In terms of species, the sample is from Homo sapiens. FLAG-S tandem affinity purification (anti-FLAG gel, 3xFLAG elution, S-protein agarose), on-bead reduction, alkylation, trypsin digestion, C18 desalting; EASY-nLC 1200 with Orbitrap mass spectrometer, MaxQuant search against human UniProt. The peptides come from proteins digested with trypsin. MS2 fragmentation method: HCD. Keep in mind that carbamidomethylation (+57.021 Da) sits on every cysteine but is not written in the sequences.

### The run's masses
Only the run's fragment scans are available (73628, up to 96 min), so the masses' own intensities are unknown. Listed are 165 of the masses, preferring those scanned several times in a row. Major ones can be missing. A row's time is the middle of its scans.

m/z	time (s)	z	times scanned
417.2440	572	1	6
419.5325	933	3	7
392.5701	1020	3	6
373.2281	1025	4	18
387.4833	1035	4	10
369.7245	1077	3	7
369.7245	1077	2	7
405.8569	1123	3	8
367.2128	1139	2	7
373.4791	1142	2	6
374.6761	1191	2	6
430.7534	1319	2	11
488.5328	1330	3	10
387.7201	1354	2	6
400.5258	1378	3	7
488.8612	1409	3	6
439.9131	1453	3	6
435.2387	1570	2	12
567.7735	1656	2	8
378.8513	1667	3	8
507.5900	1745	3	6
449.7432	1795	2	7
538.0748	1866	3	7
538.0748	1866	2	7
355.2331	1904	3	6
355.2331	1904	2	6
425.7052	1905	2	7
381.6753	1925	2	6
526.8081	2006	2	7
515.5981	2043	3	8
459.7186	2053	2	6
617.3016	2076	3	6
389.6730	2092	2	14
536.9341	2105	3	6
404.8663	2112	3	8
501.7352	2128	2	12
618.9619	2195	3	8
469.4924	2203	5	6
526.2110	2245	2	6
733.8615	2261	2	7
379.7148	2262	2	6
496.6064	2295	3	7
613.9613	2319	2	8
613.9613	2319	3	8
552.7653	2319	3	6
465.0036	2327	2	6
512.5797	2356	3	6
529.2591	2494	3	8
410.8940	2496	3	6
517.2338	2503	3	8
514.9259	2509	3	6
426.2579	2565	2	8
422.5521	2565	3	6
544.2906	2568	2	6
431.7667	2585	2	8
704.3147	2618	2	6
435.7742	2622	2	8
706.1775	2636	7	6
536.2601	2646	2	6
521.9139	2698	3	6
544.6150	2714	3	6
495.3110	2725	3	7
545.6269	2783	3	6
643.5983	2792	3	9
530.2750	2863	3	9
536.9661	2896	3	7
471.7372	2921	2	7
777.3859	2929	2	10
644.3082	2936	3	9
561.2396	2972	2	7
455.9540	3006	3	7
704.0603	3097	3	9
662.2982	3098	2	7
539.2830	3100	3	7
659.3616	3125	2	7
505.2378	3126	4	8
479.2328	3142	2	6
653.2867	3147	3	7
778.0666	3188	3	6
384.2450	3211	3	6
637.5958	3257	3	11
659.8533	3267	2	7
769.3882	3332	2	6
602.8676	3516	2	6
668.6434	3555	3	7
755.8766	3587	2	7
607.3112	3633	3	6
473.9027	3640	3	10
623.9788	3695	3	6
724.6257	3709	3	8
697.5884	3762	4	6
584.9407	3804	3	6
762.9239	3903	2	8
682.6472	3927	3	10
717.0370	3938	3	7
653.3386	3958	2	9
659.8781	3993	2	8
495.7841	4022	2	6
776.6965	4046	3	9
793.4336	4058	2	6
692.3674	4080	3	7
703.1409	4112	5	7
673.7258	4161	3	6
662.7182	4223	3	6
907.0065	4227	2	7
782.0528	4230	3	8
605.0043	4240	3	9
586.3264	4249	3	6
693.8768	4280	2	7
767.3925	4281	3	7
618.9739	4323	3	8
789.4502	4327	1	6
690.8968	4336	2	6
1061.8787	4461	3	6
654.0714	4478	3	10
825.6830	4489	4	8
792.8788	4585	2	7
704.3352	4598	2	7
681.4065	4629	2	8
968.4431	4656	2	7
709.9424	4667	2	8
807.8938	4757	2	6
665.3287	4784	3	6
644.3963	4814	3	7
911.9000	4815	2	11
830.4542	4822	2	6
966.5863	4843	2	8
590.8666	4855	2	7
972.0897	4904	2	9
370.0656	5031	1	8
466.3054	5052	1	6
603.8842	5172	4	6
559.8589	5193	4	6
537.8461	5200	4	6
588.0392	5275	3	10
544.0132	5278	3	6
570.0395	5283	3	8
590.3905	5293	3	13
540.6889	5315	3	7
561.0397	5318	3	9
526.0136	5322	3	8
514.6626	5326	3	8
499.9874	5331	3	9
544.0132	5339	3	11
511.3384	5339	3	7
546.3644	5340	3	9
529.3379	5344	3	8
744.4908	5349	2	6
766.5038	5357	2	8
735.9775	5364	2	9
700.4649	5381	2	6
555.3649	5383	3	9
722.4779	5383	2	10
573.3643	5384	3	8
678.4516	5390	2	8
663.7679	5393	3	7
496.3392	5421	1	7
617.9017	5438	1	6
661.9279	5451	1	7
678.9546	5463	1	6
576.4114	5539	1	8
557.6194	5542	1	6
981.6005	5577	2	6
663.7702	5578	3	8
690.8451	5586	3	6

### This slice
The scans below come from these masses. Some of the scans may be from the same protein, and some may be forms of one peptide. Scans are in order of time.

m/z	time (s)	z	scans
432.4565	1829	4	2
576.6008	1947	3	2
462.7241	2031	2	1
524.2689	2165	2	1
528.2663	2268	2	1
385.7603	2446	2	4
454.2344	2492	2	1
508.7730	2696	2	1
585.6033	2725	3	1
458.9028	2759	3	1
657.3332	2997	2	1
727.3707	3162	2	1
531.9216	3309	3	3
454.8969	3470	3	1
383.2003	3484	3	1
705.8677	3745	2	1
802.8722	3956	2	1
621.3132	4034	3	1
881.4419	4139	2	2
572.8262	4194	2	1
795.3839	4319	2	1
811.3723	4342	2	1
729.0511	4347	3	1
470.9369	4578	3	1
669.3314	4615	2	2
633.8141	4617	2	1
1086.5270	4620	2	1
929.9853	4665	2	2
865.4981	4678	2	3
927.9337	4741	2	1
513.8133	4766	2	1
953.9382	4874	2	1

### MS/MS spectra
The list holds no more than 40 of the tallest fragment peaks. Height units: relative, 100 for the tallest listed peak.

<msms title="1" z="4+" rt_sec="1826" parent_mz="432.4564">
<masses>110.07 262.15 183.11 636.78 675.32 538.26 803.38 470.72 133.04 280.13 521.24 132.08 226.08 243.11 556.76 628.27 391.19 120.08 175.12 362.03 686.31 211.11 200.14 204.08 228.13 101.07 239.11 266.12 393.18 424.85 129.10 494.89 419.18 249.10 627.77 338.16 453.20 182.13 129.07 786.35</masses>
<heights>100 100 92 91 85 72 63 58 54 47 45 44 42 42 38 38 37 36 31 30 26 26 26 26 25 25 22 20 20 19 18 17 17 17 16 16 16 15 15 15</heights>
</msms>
Assigned peaks: y1 = 175.12; y2 = 262.15; y3 = 391.19; y4 = 538.26; y5 = 675.32; y5++ = 338.16; y6 = 803.38; y7++ = 470.72; y8++ = 521.24; y9++ = 556.76; y10++ = 636.78; y10+++ = 424.85; y11++ = 686.31; b2 = 228.13; y6-NH3 = 786.35; y6-H2O++ = 393.18; y10-H2O++ = 627.77; y10-NH3++ = 628.27; b2-NH3 = 211.11; a2 = 200.14; int(TH) = 239.11; int(NQ) = 243.11; int(HQ) = 266.12; immonium Q = 101.07; immonium H = 110.07; immonium F = 120.08; immonium C(cam) = 133.04
First choice: LNQVCATHQHFESR
ID confidence: high, 99%

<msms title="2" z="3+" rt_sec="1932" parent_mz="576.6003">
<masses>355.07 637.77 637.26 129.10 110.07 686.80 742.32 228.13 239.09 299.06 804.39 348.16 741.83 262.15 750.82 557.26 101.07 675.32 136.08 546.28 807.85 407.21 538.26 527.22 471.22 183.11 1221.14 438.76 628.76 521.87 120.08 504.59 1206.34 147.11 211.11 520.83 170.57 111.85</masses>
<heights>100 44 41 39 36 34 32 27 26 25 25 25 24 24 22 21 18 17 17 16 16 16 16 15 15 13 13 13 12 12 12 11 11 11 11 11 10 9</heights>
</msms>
Against scan 1, this peptide measures about 0.98 Da heavier. The peaks in common include that scan's b2, y2, y4 and y5. Moved by the same mass, divided by the ion's charge: scan 1's y7++ to 471.22, y9++ to 557.26, y10++ to 637.26, y11++ to 686.80.
Assigned peaks: y2 = 262.15; y4 = 538.26; y5 = 675.32; y7++ = 471.22; y9++ = 557.26; y10++ = 637.26; y11++ = 686.80; y12++ = 750.82; y13++ = 807.85; b2 = 228.13; y10-NH3++ = 628.76; y12-H2O++ = 741.83; y12-NH3++ = 742.32; b2-NH3 = 211.11; immonium Q = 101.07; immonium H = 110.07; immonium F = 120.08; y10++ M+1 = 637.77
First choice: LNQVCATHQ[+0.9840]HFESR
ID confidence: fairly high, 95%

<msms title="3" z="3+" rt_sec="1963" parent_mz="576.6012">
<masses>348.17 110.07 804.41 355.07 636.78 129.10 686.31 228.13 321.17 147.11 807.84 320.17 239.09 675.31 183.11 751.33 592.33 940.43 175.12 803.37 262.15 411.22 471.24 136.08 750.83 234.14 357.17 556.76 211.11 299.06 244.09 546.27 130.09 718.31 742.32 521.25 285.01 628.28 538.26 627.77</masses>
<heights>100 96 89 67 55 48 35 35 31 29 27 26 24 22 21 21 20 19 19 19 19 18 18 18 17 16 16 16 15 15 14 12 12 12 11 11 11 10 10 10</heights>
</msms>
The same precursor as scan 2. A modification may sit on another residue here, which would move the fragments between the two sites. Shared peaks include that scan's b2, y2, y4, y5, y12++ and y13++.
Assigned peaks: y1 = 175.12; y2 = 262.15; y4 = 538.26; y5 = 675.31; y6 = 803.37; y7 = 940.43; y8++ = 521.25; y9++ = 556.76; y10++ = 636.78; y11++ = 686.31; y12++ = 750.83; y13++ = 807.84; b2 = 228.13; b3 = 357.17; y10-H2O++ = 627.77; y10-NH3++ = 628.28; y12-NH3++ = 742.32; b2-NH3 = 211.11; int(NQ[+0.9840]) = 244.09; immonium H = 110.07; y12++ M+1 = 751.33
First choice: LNQ[+0.9840]VCATHQHFESR
ID confidence: high, 99%

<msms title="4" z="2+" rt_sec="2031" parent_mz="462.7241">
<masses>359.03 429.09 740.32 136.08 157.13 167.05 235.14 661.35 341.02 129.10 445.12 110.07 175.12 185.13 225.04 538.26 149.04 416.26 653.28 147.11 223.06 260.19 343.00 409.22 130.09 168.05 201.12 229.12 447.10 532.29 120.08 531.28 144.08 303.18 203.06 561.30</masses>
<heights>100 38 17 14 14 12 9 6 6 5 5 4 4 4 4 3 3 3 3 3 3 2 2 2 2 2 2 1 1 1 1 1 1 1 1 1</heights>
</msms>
Assigned peaks: y1 = 175.12; y3 = 409.22; y4 = 538.26; y5 = 653.28; y6 = 740.32; b2 = 185.13; a2 = 157.13; immonium Y = 136.08
First choice: ALSDEAYR
ID confidence: fairly high, 85%
Close rivals: something else (very low, 15%)

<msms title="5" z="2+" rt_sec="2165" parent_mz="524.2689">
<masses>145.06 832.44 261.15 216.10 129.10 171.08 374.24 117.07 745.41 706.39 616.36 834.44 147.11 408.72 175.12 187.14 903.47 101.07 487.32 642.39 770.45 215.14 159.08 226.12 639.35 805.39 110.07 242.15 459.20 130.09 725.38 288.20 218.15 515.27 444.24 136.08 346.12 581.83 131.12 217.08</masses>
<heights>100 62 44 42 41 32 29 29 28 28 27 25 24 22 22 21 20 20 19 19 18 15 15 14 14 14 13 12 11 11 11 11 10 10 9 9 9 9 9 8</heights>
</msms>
Assigned peaks: y1 = 147.11; y2 = 261.15; y3 = 374.24; y4 = 487.32; y5 = 616.36; y6 = 745.41; y7 = 832.44; y8 = 903.47; b2 = 145.06; b3 = 216.10; y1-H2O = 129.10; y1-NH3 = 130.09; a2 = 117.07; int(AS) = 159.08; int(SE) = 217.08; int(SEE) = 346.12
First choice: SGASEELLNK
ID confidence: high, 99%

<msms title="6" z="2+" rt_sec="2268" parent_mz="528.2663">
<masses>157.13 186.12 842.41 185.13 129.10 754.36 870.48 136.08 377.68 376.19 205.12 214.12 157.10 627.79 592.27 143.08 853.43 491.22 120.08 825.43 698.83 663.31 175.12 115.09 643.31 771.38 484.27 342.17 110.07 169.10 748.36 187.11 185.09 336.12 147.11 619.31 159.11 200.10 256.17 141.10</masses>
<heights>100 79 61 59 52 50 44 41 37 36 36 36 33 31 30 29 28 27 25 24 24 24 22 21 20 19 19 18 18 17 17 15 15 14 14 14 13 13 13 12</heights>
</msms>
Assigned peaks: y1 = 175.12; y5 = 643.31; y6 = 771.38; y7 = 842.41; b2 = 214.12; a2 = 186.12; immonium Y = 136.08
First choice: NVAQAYYAR
ID confidence: high, 98%

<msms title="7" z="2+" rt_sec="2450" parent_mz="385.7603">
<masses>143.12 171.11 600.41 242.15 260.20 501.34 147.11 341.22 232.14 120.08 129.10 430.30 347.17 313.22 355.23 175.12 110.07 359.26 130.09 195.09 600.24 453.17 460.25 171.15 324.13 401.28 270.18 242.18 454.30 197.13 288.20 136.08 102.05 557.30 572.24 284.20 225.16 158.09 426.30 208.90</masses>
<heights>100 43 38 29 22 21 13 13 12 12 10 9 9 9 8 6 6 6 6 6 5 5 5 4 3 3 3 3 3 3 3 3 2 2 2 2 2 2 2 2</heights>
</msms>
Assigned peaks: y1 = 147.11; y2 = 260.20; y3 = 359.26; y4 = 430.30; y5 = 501.34; y6 = 600.41; b2 = 171.11; b3 = 270.18; b4 = 341.22; y1-H2O = 129.10; y1-NH3 = 130.09; a2 = 143.12; a3 = 242.18; a4 = 313.22; int(VAA) = 242.15; int(AVL) = 284.20; int(AAVL) = 355.23
First choice: AVVAAVLK
ID confidence: high, 99%

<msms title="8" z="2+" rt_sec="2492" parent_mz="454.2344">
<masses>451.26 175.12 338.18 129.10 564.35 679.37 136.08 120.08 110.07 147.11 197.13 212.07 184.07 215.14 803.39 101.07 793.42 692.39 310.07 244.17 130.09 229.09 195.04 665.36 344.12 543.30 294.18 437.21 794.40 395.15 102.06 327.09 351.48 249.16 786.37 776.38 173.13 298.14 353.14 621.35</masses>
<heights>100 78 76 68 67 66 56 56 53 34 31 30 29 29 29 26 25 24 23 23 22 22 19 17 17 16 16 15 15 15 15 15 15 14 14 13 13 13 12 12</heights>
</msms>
Assigned peaks: y1 = 175.12; y2 = 338.18; y3 = 451.26; y4 = 564.35; y5 = 679.37; y6 = 793.42; b2 = 229.09; b3 = 344.12; y6-NH3 = 776.38; b2-NH3 = 212.07; b3-NH3 = 327.09; immonium Y = 136.08
First choice: NNDLLYR
ID confidence: high, 99%

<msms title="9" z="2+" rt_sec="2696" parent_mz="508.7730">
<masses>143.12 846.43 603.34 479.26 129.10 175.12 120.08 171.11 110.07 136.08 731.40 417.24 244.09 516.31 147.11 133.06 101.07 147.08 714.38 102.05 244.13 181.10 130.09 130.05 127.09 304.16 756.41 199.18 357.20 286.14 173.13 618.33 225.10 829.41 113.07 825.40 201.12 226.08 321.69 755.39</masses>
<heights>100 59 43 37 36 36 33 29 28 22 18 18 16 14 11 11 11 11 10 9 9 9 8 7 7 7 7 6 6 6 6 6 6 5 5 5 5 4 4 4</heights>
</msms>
Assigned peaks: y1 = 175.12; y2 = 304.16; y3 = 417.24; y4 = 516.31; y5 = 603.34; y6 = 731.40; y7 = 846.43; b2 = 171.11; b3 = 286.14; y6-NH3 = 714.38; y6-H2O++ = 357.20; y7-NH3 = 829.41; b8-NH3 = 825.40; a2 = 143.12; int(DQ) = 244.09; immonium Q = 101.07; immonium E = 102.05
First choice: GIDQSVLER
ID confidence: high, 99%

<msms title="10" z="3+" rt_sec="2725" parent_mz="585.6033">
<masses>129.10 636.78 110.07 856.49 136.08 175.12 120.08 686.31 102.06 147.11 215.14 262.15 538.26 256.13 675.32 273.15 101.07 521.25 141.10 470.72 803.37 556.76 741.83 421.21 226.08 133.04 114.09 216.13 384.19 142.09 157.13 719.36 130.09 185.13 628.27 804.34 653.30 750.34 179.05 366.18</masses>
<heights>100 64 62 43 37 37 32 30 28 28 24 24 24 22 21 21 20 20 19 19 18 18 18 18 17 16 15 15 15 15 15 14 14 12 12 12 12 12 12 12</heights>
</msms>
Relative to scan 1, this peptide measures about 27.99 Da heavier. The peaks in common include that scan's y4, y5, y6, y7++, y8++, y9++, y10++ and y11++. Moved by the same mass: scan 1's b2 to 256.13.
Assigned peaks: y1 = 175.12; y2 = 262.15; y4 = 538.26; y5 = 675.32; y6 = 803.37; y7++ = 470.72; y8++ = 521.25; y9++ = 556.76; y10++ = 636.78; y11++ = 686.31; y12++ = 750.34; b1 = 142.09; b2 = 256.13; b3 = 384.19; y10-NH3++ = 628.27; y12-NH3++ = 741.83; b3-H2O = 366.18; a1 = 114.09; immonium Q = 101.07; immonium E = 102.06; immonium H = 110.07; immonium F = 120.08; immonium C(cam) = 133.04
First choice: [+27.9949]-LNQVCATHQHFESR
ID confidence: fairly high, 85%
Close rivals: something else (very low, 15%)

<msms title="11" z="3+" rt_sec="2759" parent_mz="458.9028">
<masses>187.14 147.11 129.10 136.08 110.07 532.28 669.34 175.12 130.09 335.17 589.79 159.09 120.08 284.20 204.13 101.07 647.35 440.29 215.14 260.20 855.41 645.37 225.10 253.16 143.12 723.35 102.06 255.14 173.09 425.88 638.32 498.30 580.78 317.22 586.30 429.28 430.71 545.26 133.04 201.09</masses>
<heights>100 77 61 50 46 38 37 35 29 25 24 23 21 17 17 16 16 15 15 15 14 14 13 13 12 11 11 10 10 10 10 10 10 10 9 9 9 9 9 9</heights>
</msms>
Assigned peaks: y1 = 175.12; y5 = 532.28; y6 = 669.34; y6++ = 335.17; y7 = 855.41; y9++ = 545.26; y10++ = 580.78; b2 = 215.14; a2 = 187.14; immonium Q = 101.07; immonium H = 110.07; immonium Y = 136.08; immonium W = 159.09
First choice: TIAAYWHGTQAR
ID confidence: high, 99%

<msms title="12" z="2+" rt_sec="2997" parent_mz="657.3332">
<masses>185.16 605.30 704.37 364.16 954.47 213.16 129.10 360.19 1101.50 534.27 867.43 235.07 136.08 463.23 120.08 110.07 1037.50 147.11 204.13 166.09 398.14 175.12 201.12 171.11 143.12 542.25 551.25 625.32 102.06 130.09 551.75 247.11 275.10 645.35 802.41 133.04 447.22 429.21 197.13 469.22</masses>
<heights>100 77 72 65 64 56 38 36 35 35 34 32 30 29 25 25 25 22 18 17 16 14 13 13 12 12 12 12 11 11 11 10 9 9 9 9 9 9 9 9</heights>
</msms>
Assigned peaks: y1 = 147.11; y2 = 204.13; y3 = 364.16; y4 = 463.23; y5 = 534.27; y6 = 605.30; y7 = 704.37; y8 = 867.43; y9 = 954.47; y10 = 1101.50; y10++ = 551.25; b2 = 213.16; b3 = 360.19; b4 = 447.22; y1-H2O = 129.10; y1-NH3 = 130.09; y9-NH3++ = 469.22; y10-CH4SO = 1037.50; y10-H2O++ = 542.25; b4-H2O = 429.21; a2 = 185.16; int(VA-CO) = 143.12; int(VA) = 171.11; int(M[+15.9949]S) = 235.07; int(VM[+15.9949]) = 247.11; int(M[+15.9949]SY) = 398.14; immonium C(cam) = 133.04; immonium Y = 136.08
First choice: LVM[+15.9949]SYVAAVCGK
ID confidence: high, 99%

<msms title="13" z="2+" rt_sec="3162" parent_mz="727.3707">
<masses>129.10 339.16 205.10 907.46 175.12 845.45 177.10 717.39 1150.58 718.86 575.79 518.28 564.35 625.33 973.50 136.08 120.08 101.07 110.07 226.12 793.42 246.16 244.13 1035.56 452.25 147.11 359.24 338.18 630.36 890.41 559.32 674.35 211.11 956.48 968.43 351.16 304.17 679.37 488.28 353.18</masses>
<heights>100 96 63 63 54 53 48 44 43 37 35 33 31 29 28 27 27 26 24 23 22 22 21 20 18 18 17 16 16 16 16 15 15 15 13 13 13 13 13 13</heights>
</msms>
Against scan 8, this peptide measures about 546.27 Da heavier. Recurring here: that scan's y1, y2, y4, y5 and y6. Shifted by that mass: that scan's b3 to 890.41 (b8 here).
Assigned peaks: y1 = 175.12; y2 = 338.18; y4 = 564.35; y5 = 679.37; y6 = 793.42; y7 = 907.46; y8 = 1035.56; y8++ = 518.28; y9 = 1150.58; y9++ = 575.79; y10++ = 625.33; b2 = 205.10; b3 = 304.17; b8 = 890.41; a2 = 177.10; p-NH3++ = 718.86; int(DK) = 244.13; immonium F = 120.08; immonium Y = 136.08
First choice: GFVDKNNDLLYR
ID confidence: high, 99%

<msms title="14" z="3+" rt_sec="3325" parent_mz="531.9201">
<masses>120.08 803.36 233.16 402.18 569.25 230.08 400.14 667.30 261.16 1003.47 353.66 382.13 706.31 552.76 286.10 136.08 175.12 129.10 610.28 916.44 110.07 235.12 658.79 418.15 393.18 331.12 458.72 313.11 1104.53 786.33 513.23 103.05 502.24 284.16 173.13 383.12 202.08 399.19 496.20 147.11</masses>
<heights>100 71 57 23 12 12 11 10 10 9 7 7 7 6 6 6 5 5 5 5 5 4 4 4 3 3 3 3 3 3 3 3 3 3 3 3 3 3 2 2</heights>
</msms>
Assigned peaks: y1 = 175.12; y4 = 569.25; y5 = 706.31; y5++ = 353.66; y6 = 803.36; y6++ = 402.18; y7 = 916.44; y7++ = 458.72; y8 = 1003.47; y8++ = 502.24; y9 = 1104.53; y9++ = 552.76; y10++ = 610.28; y11++ = 667.30; b2 = 261.16; y6-NH3 = 786.33; y6-H2O++ = 393.18; y11-NH3++ = 658.79; a2 = 233.16; int(ND-CO) = 202.08; int(ND) = 230.08; int(PH) = 235.12; int(NDT-H2O) = 313.11; int(NDT) = 331.12; int(NDTS) = 418.15; immonium H = 110.07; immonium F = 120.08
First choice: FLNDTSLPHSCFR
ID confidence: high, 99%

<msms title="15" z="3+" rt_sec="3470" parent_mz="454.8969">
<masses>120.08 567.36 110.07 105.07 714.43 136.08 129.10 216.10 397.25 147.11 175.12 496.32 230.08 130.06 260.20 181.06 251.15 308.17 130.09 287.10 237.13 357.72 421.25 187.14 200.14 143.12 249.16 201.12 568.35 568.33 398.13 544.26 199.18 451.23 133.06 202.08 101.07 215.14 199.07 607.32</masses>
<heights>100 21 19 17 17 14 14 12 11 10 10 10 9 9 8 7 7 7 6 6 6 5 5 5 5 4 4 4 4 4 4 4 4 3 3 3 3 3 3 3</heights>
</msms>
Assigned peaks: y1 = 147.11; y2 = 260.20; y3 = 397.25; y4 = 496.32; y5 = 567.36; y6 = 714.43; y6++ = 357.72; b2 = 216.10; y1-H2O = 129.10; y1-NH3 = 130.09; b2-NH3 = 199.07; int(ND-CO) = 202.08; int(ND) = 230.08; int(VH) = 237.13; int(HL) = 251.15; int(NDG) = 287.10; int(AVH) = 308.17; int(AVHL) = 421.25; immonium Q = 101.07; immonium H = 110.07; immonium F = 120.08
First choice: SQNDGFFAVHLK
ID confidence: high, 99%

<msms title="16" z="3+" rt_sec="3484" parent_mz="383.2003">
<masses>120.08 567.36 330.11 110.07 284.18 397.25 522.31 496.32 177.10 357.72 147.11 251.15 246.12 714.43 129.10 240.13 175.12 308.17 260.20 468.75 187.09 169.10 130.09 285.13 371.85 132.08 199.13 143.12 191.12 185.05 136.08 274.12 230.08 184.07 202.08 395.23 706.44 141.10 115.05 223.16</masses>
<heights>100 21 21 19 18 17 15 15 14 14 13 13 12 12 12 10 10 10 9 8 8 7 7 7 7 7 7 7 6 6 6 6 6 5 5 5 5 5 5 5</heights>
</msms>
Relative to scan 15, the neutral mass is about 215.09 Da lighter. The peaks in common include that scan's y1, y2, y3, y4, y5, y6 and y6++.
Assigned peaks: y1 = 147.11; y2 = 260.20; y3 = 397.25; y3++ = 199.13; y4 = 496.32; y5 = 567.36; y5++ = 284.18; y6 = 714.43; y6++ = 357.72; b2 = 230.08; y1-H2O = 129.10; y1-NH3 = 130.09; a2 = 202.08; int(HL-CO) = 223.16; int(HL) = 251.15; int(AVH) = 308.17; immonium H = 110.07; immonium F = 120.08
First choice: NDGFFAVHLK
ID confidence: high, 99%

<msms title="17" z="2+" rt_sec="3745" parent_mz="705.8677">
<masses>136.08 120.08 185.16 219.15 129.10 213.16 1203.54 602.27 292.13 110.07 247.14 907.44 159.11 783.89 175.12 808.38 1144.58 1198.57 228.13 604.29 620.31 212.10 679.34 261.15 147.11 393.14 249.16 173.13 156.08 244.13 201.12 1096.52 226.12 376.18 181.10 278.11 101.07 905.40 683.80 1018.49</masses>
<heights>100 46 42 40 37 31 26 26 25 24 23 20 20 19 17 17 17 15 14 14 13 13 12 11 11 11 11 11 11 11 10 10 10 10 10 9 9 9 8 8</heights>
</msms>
Assigned peaks: y2 = 261.15; y3 = 376.18; y6 = 679.34; y7 = 808.38; y8 = 907.44; y10 = 1198.57; b2 = 213.16; y2-NH3 = 244.13; a2 = 185.16; int(FV-CO) = 219.15; int(QV) = 228.13; int(FV) = 247.14; int(YQ) = 292.13; immonium Q = 101.07; immonium F = 120.08; immonium Y = 136.08
First choice: VLYQVEGFVDKN
ID confidence: high, 99%

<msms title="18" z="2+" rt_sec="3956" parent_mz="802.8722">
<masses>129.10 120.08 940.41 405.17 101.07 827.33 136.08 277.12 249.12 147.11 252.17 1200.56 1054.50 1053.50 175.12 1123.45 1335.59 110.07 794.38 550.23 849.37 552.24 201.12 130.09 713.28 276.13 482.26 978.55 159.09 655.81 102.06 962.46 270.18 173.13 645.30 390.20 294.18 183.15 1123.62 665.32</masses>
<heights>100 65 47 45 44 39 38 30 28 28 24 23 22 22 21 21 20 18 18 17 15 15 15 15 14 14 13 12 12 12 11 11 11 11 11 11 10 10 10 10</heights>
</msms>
Assigned peaks: y1 = 147.11; y3 = 390.20; y4 = 550.23; y6 = 827.33; y7 = 940.41; y8 = 1053.50; y9 = 1200.56; b2 = 277.12; b3 = 405.17; b4 = 552.24; b5 = 665.32; y1-H2O = 129.10; y1-NH3 = 130.09; y10-H2O++ = 655.81; a2 = 249.12; int(QF) = 276.13; immonium Q = 101.07; immonium E = 102.06; immonium F = 120.08; immonium Y = 136.08; y8 M+1 = 1054.50
First choice: FEQFIINYCNEK
ID confidence: high, 99%

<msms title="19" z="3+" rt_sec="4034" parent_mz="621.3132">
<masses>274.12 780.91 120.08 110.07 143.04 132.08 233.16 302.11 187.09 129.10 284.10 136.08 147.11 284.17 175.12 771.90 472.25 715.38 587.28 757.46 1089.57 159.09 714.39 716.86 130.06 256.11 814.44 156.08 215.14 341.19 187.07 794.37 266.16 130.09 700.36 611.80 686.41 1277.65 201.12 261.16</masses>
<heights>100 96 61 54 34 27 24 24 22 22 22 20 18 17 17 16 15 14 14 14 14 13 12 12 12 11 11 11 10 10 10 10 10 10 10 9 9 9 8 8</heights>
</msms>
Assigned peaks: y1 = 147.11; y2 = 284.17; y4 = 472.25; y5 = 587.28; y6 = 700.36; y13++ = 780.91; b2 = 302.11; y1-H2O = 129.10; y1-NH3 = 130.09; y2-H2O = 266.16; y13-H2O++ = 771.90; b2-H2O = 284.10; a2 = 274.12; int(LF-CO) = 233.16; int(LF) = 261.16; int(PSR) = 341.19; int(PSRPYL) = 714.39; immonium H = 110.07; immonium F = 120.08; immonium Y = 136.08; immonium W = 159.09
First choice: N[+0.9840]WPSRPYLFLDSTHK
ID confidence: fairly high, 85%
Close rivals: something else (very low, 15%)

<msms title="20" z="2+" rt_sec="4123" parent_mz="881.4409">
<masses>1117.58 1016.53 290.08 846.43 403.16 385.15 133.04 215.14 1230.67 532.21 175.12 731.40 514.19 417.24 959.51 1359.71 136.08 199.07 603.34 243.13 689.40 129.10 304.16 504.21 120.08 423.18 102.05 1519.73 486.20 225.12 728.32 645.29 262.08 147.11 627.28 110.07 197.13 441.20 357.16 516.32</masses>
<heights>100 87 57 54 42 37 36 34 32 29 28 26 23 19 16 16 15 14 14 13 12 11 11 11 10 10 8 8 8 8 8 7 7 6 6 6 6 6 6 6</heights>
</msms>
Compared with scan 9, the neutral mass is about 745.34 Da heavier. Recurring here: scan 9's y1, y2, y3, y4, y5, y6 and y7.
Assigned peaks: y1 = 175.12; y2 = 304.16; y3 = 417.24; y4 = 516.32; y5 = 603.34; y6 = 731.40; y7 = 846.43; y8 = 959.51; y9 = 1016.53; y10 = 1117.58; y11 = 1230.67; y12 = 1359.71; y13 = 1519.73; b2 = 243.13; b3 = 403.16; b4 = 532.21; b5 = 645.29; b2-H2O = 225.12; b3-H2O = 385.15; b4-H2O = 514.19; b5-H2O = 627.28; b6-H2O = 728.32; a1 = 102.05; a2 = 215.14; a4 = 504.21; int(CE-CO) = 262.08; int(CE) = 290.08; immonium C(cam) = 133.04
First choice: EICELTGIDQSVLER
ID confidence: high, 99%

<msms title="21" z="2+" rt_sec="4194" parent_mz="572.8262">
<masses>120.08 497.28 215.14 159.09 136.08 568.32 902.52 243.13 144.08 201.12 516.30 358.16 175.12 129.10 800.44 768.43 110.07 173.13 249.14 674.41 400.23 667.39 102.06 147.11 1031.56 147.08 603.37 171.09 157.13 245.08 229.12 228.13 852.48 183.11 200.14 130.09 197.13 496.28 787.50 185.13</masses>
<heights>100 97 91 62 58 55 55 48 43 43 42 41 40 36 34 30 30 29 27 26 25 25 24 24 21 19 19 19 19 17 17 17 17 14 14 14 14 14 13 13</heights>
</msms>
Assigned peaks: y1 = 147.11; y5 = 603.37; y6 = 674.41; y7 = 787.50; y8 = 902.52; y9 = 1031.56; b2 = 243.13; b3 = 358.16; y1-H2O = 129.10; y1-NH3 = 130.09; a2 = 215.14; immonium E = 102.06
First choice: LEDLATLIQ[+0.9840]K
ID confidence: fairly high, 95%

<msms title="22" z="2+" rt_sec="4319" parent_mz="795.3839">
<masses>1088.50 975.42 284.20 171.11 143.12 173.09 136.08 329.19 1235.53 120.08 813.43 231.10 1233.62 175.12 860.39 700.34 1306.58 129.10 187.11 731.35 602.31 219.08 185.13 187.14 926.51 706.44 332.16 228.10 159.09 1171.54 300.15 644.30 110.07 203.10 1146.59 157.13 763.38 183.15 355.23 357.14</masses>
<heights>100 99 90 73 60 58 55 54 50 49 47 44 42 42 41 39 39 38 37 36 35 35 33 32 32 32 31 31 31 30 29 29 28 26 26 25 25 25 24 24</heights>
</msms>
Assigned peaks: y2 = 173.09; y3 = 329.19; y5 = 602.31; y6 = 731.35; y7 = 860.39; y8 = 975.42; y9 = 1088.50; y10 = 1235.53; y11 = 1306.58; b2 = 171.11; b3 = 284.20; b4 = 355.23; y10-CH4SO = 1171.54; b12-H2O++ = 700.34; a2 = 143.12; p-CH4SO++ = 763.38; int(LA-CO) = 157.13; int(LA) = 185.13; int(AM[+15.9949]) = 219.08; int(LAM[+15.9949]) = 332.16
First choice: GILAM[+15.9949]LDEECLRPG
ID confidence: high, 99%

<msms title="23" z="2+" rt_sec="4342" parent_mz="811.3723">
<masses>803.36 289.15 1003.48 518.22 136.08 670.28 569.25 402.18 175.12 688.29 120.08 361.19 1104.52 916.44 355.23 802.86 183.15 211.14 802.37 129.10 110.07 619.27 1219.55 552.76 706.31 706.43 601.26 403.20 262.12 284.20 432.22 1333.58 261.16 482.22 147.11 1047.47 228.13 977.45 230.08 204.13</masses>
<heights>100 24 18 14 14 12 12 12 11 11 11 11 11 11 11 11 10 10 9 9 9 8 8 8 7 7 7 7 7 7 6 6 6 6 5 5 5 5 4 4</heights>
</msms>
Relative to scan 14, the neutral mass is about 27.99 Da heavier. Shared peaks include scan 14's y1, y4, y6, y6++, y8, y9 and y9++. Shifted by that mass: scan 14's b2 to 289.15.
Assigned peaks: y1 = 175.12; y3 = 482.22; y4 = 569.25; y6 = 803.36; y6++ = 402.18; y8 = 1003.48; y9 = 1104.52; y9++ = 552.76; y10 = 1219.55; y11 = 1333.58; b2 = 289.15; b3 = 403.20; b4 = 518.22; b5 = 619.27; b6 = 706.31; b8 = 916.44; b5-H2O = 601.26; b6-H2O = 688.29; a2 = 261.16; p-H2O++ = 802.37; p-NH3++ = 802.86; int(LP-CO) = 183.15; int(LP) = 211.14; int(LN) = 228.13; int(ND) = 230.08; immonium H = 110.07; immonium F = 120.08
First choice: [+27.9949]-FLNDTSLPHSCFR
ID confidence: fairly high, 85%
Close rivals: something else (very low, 15%)

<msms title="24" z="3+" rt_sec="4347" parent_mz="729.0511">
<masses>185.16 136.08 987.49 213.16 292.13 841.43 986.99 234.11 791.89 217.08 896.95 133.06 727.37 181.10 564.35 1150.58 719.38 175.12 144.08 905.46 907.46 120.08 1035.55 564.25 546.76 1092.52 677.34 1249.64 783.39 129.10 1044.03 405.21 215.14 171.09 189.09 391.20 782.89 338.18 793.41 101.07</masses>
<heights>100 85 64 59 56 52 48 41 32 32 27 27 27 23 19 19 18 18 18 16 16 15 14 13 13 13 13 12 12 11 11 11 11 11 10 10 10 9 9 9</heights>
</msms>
Relative to scan 13, this peptide measures about 731.40 Da heavier. Shared peaks include that scan's y1, y2, y4 and y7. Shifted by that mass: that scan's b3 to 1035.55 (b9 here).
Assigned peaks: y1 = 175.12; y2 = 338.18; y4 = 564.35; y7 = 907.46; y10 = 1249.64; y12++ = 727.37; y13++ = 791.89; y14++ = 841.43; y15++ = 905.46; y16++ = 986.99; b2 = 213.16; b9 = 1035.55; b10 = 1150.58; y13-H2O++ = 782.89; y15-NH3++ = 896.95; a2 = 185.16; int(YQ) = 292.13; int(YQV) = 391.20; int(LYQ) = 405.21; immonium Q = 101.07; immonium F = 120.08; immonium Y = 136.08; y13-H2O++ M+1 = 783.39; y16++ M+1 = 987.49
First choice: VLYQVEGFVDKNNDLLYR
ID confidence: high, 99%

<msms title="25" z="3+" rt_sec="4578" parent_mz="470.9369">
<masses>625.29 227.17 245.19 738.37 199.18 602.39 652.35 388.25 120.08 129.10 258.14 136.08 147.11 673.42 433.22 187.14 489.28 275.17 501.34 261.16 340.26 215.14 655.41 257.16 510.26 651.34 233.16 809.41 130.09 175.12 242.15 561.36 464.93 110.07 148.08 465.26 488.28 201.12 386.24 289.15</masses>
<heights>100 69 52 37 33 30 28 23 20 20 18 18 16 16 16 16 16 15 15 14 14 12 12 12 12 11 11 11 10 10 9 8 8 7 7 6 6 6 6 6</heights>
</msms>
Assigned peaks: y1 = 147.11; y2 = 275.17; y3 = 388.25; y4 = 501.34; y5 = 602.39; y6 = 673.42; b4 = 510.26; b5 = 625.29; b6 = 738.37; b7 = 809.41; y1-H2O = 129.10; y1-NH3 = 130.09; y2-H2O = 257.16; y2-NH3 = 258.14; y6-H2O = 655.41; p-H2O+++ = 464.93; p-NH3+++ = 465.26; int(TL-CO) = 187.14; int(LI-CO) = 199.18; int(TL) = 215.14; int(LI) = 227.17; int(IQ) = 242.15
First choice: [-17.0265]-QRLEDLATLIQK
ID confidence: high, 99%

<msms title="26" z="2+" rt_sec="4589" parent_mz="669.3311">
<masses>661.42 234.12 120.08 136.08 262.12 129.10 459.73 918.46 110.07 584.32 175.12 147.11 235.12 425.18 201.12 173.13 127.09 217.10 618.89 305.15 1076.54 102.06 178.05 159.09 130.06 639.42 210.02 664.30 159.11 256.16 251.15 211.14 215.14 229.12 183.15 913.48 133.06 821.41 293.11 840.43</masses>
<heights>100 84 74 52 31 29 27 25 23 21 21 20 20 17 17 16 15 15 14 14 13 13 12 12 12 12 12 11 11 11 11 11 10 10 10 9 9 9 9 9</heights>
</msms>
Assigned peaks: y5 = 584.32; y8 = 913.48; y9 = 1076.54; b2 = 262.12; b3 = 425.18; a2 = 234.12; immonium E = 102.06; immonium H = 110.07; immonium F = 120.08; immonium Y = 136.08
First choice: NFYELSPHIFA
ID confidence: low, 50%
Close rivals: something else (low, 50%)

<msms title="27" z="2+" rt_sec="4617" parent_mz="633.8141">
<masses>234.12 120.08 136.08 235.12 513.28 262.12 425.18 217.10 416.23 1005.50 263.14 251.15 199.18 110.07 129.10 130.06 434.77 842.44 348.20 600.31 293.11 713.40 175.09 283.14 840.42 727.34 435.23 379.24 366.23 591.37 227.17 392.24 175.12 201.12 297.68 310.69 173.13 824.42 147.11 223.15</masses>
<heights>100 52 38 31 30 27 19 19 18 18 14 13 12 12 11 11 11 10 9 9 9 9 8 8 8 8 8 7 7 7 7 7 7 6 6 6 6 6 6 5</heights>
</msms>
Assigned peaks: y3 = 416.23; y4 = 513.28; y5 = 600.31; y6 = 713.40; y7 = 842.44; y8 = 1005.50; b2 = 262.12; b3 = 425.18; y7-H2O = 824.42; a2 = 234.12; int(LS-CO) = 173.13; int(LS) = 201.12; int(HI-CO) = 223.15; int(PH) = 235.12; int(HI) = 251.15; int(YE) = 293.11; int(PHI) = 348.20; immonium H = 110.07; immonium F = 120.08; immonium Y = 136.08
First choice: NFYELSPHIF
ID confidence: high, 99%

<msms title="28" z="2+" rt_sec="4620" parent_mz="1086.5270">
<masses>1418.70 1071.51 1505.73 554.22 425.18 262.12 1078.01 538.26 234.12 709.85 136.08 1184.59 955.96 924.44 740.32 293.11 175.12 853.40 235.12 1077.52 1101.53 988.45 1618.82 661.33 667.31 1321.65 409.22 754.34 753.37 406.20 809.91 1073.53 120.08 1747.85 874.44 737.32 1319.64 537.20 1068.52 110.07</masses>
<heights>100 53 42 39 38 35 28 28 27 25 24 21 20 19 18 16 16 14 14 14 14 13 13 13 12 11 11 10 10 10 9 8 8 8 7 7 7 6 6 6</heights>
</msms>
Against scan 27, the neutral mass is about 905.43 Da heavier. The peaks in common include scan 27's b2 and b3. Shifted by that mass: scan 27's y3 to 1321.65 (y11 here), y4 to 1418.70 (y12 here), y5 to 1505.73 (y13 here), y6 to 1618.82 (y14 here), y7 to 1747.85 (y15 here).
Assigned peaks: y1 = 175.12; y3 = 409.22; y4 = 538.26; y6 = 740.32; y7 = 853.40; y8 = 924.44; y9 = 1071.51; y10 = 1184.59; y11 = 1321.65; y11++ = 661.33; y12 = 1418.70; y12++ = 709.85; y13 = 1505.73; y13++ = 753.37; y14 = 1618.82; y14++ = 809.91; y15 = 1747.85; y15++ = 874.44; y16++ = 955.96; b2 = 262.12; b3 = 425.18; b4 = 554.22; b5 = 667.31; b6 = 754.34; b8 = 988.45; b9 = 1101.53; b11 = 1319.64; b4-NH3 = 537.20; b6-NH3 = 737.32; a2 = 234.12; a9 = 1073.53; p-H2O++ = 1077.52; p-NH3++ = 1078.01; int(PH) = 235.12; int(YE) = 293.11; int(YEL) = 406.20; immonium H = 110.07; immonium F = 120.08; immonium Y = 136.08
First choice: NFYELSPHIFALSDEAYR
ID confidence: high, 99%

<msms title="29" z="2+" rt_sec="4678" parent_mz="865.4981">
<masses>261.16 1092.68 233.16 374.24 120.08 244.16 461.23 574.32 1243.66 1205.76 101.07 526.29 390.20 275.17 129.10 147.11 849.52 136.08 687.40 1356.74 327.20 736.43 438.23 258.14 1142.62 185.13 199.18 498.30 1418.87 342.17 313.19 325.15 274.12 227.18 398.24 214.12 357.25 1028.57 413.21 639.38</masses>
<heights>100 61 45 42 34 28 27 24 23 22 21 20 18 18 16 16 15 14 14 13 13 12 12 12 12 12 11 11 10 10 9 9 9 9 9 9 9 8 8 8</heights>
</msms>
Assigned peaks: y1 = 147.11; y2 = 275.17; y3 = 390.20; y4 = 461.23; y5 = 574.32; y6 = 687.40; y9 = 1028.57; y10 = 1142.62; y11 = 1243.66; y12 = 1356.74; b2 = 261.16; b3 = 374.24; y1-H2O = 129.10; y2-NH3 = 258.14; a2 = 233.16; int(LA) = 185.13; int(LL-CO) = 199.18; int(LL) = 227.18; int(NNL) = 342.17; immonium Q = 101.07; immonium F = 120.08
First choice: IFLLTNNNLLLADQK
ID confidence: high, 99%

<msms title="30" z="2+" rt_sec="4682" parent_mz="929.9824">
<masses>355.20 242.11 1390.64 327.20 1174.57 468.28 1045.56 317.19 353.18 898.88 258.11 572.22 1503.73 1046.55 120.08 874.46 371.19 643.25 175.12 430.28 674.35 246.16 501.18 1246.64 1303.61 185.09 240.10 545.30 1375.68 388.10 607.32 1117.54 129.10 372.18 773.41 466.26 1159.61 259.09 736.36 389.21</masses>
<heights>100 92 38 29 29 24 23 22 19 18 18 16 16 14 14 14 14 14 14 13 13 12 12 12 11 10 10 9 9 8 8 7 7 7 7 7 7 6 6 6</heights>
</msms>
Assigned peaks: y4 = 389.21; y6 = 607.32; y7 = 736.36; y10 = 1045.56; y11 = 1159.61; y12 = 1246.64; y13 = 1375.68; b2 = 258.11; b3 = 371.19; y1-H2O = 129.10; b2-H2O = 240.10; b3-H2O = 353.18; b4-H2O = 466.26; immonium F = 120.08
First choice: EQLLQ[+0.9840]SNPVLEAFGNAK
ID confidence: high, 98%

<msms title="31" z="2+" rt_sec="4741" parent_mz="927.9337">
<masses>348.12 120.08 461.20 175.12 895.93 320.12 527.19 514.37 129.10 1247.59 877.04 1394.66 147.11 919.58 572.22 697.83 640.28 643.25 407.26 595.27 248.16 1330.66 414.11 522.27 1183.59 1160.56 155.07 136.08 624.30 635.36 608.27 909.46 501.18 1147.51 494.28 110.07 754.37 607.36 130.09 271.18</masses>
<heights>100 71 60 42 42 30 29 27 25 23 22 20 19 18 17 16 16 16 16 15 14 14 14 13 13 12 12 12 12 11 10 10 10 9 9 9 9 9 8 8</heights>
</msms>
Assigned peaks: y1 = 147.11; y2 = 248.16; y5 = 595.27; y10 = 1160.56; y11 = 1247.59; y11++ = 624.30; y12 = 1394.66; y12++ = 697.83; y13++ = 754.37; b3 = 348.12; b4 = 461.20; b5 = 608.27; b10 = 1147.51; y1-H2O = 129.10; y1-NH3 = 130.09; y11-CH4SO = 1183.59; y12-CH4SO = 1330.66; a3 = 320.12; p-CH4SO++ = 895.93; immonium H = 110.07; immonium F = 120.08
First choice: [+27.9949]-GDFLFSSDHLIEM[+15.9949]ATK
ID confidence: fairly high, 85%
Close rivals: something else (very low, 15%)

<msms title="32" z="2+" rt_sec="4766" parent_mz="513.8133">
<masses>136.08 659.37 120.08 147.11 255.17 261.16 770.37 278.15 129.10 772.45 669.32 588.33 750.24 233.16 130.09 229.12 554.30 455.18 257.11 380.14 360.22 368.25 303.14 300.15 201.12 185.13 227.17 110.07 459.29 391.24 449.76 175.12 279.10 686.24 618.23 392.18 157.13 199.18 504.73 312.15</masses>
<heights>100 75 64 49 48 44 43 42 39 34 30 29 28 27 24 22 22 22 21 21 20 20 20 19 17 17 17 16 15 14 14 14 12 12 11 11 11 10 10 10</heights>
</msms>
Assigned peaks: y1 = 147.11; y2 = 261.16; y3 = 360.22; y4 = 459.29; y5 = 588.33; y6 = 659.37; y7 = 772.45; b2 = 255.17; b3 = 368.25; y1-H2O = 129.10; y1-NH3 = 130.09; a2 = 227.17; int(AEV) = 300.15
First choice: [+27.9949]-IIIAEVVNK
ID confidence: fairly high, 85%
Close rivals: something else (very low, 15%)

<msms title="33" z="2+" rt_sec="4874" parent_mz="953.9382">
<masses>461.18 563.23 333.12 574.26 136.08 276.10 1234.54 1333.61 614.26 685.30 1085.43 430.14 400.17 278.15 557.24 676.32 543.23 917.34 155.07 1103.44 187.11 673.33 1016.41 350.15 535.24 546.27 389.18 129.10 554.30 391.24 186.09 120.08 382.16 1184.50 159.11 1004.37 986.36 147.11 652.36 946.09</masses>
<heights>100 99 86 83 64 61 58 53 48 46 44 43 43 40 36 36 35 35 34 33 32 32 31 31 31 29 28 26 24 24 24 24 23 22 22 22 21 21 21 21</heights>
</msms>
Assigned peaks: y11 = 1234.54; y12 = 1333.61; b2 = 186.09; b3 = 333.12; b4 = 461.18; b5 = 574.26; b6 = 673.33; b5-NH3 = 557.24; a5 = 546.27; int(M[+15.9949]QI) = 389.18; immonium F = 120.08
First choice: NAM[+15.9949]QIVGFMDHEAESVL
ID confidence: fairly high, 90%

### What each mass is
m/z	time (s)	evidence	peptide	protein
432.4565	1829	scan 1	LNQVCATHQHFESR	MYO1B
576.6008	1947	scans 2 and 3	LNQ[+0.9840]VCATHQHFESR	MYO1B
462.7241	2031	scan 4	ALSDEAYR	MYO1B
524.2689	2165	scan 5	SGASEELLNK	MYO1B
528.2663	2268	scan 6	NVAQAYYAR	MYO1B
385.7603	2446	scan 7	AVVAAVLK	MYO1B
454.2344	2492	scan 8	NNDLLYR	MYO1B (or a close relative)
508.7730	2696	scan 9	GIDQSVLER	MYO1B
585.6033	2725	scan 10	[+27.9949]-LNQVCATHQHFESR	MYO1B
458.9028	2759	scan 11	TIAAYWHGTQAR	MYO1B
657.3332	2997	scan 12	LVM[+15.9949]SYVAAVCGK	MYO1B (or a close relative)
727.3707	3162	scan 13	GFVDKNNDLLYR	MYO1B
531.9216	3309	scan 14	FLNDTSLPHSCFR	MYO1B
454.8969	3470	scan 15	SQNDGFFAVHLK	MYO1B
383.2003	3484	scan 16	NDGFFAVHLK	MYO1B
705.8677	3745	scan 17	VLYQVEGFVDKN	MYO1B
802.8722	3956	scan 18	FEQFIINYCNEK	MYO1B
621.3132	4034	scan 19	N[+0.9840]WPSRPYLFLDSTHK	MYO1B
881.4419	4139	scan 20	EICELTGIDQSVLER	MYO1B
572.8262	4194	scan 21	LEDLATLIQ[+0.9840]K	MYO1B
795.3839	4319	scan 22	GILAM[+15.9949]LDEECLRPG	MYO1B (or a close relative)
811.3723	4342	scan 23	[+27.9949]-FLNDTSLPHSCFR	MYO1B
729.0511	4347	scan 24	VLYQVEGFVDKNNDLLYR	MYO1B
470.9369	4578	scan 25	[-17.0265]-QRLEDLATLIQK	MYO1B
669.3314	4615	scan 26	NFYELSPHIFA (only a guess)	MYO1B, if the peptide is right
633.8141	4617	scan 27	NFYELSPHIF	MYO1B
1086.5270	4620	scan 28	NFYELSPHIFALSDEAYR	MYO1B
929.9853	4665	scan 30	EQLLQ[+0.9840]SNPVLEAFGNAK	MYO1B (or a close relative)
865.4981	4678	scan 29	IFLLTNNNLLLADQK	MYO1B
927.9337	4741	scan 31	[+27.9949]-GDFLFSSDHLIEM[+15.9949]ATK	MYO1B
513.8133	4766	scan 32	[+27.9949]-IIIAEVVNK	MYO1B
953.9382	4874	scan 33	NAM[+15.9949]QIVGFMDHEAESVL	MYO1B

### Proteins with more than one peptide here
- Scans 1, 2, 3, 4, 5, 6, 7, 8, 9, 10, 11, 12, 13, 14, 15, 16, 17, 18, 19, 20, 21, 22, 23, 24, 25, 27, 28, 29, 30, 31, 32 and 33: 28 peptides of Unconventional myosin-Ib (MYO1B, O43795). These scans cover residues 76-93, 120-131, 140-156, 213-222, 256-280, 308-322, 341-349, 399-410, 455-468, 479-492, 499-511, 519-536, 702-713, 785-796, 898-912, 987-995, 1007-1021, 1041-1052 and 1061-1076 of its 1136 residues. 4 of the peptides could also come from a close relative. Scan 26 may belong here too.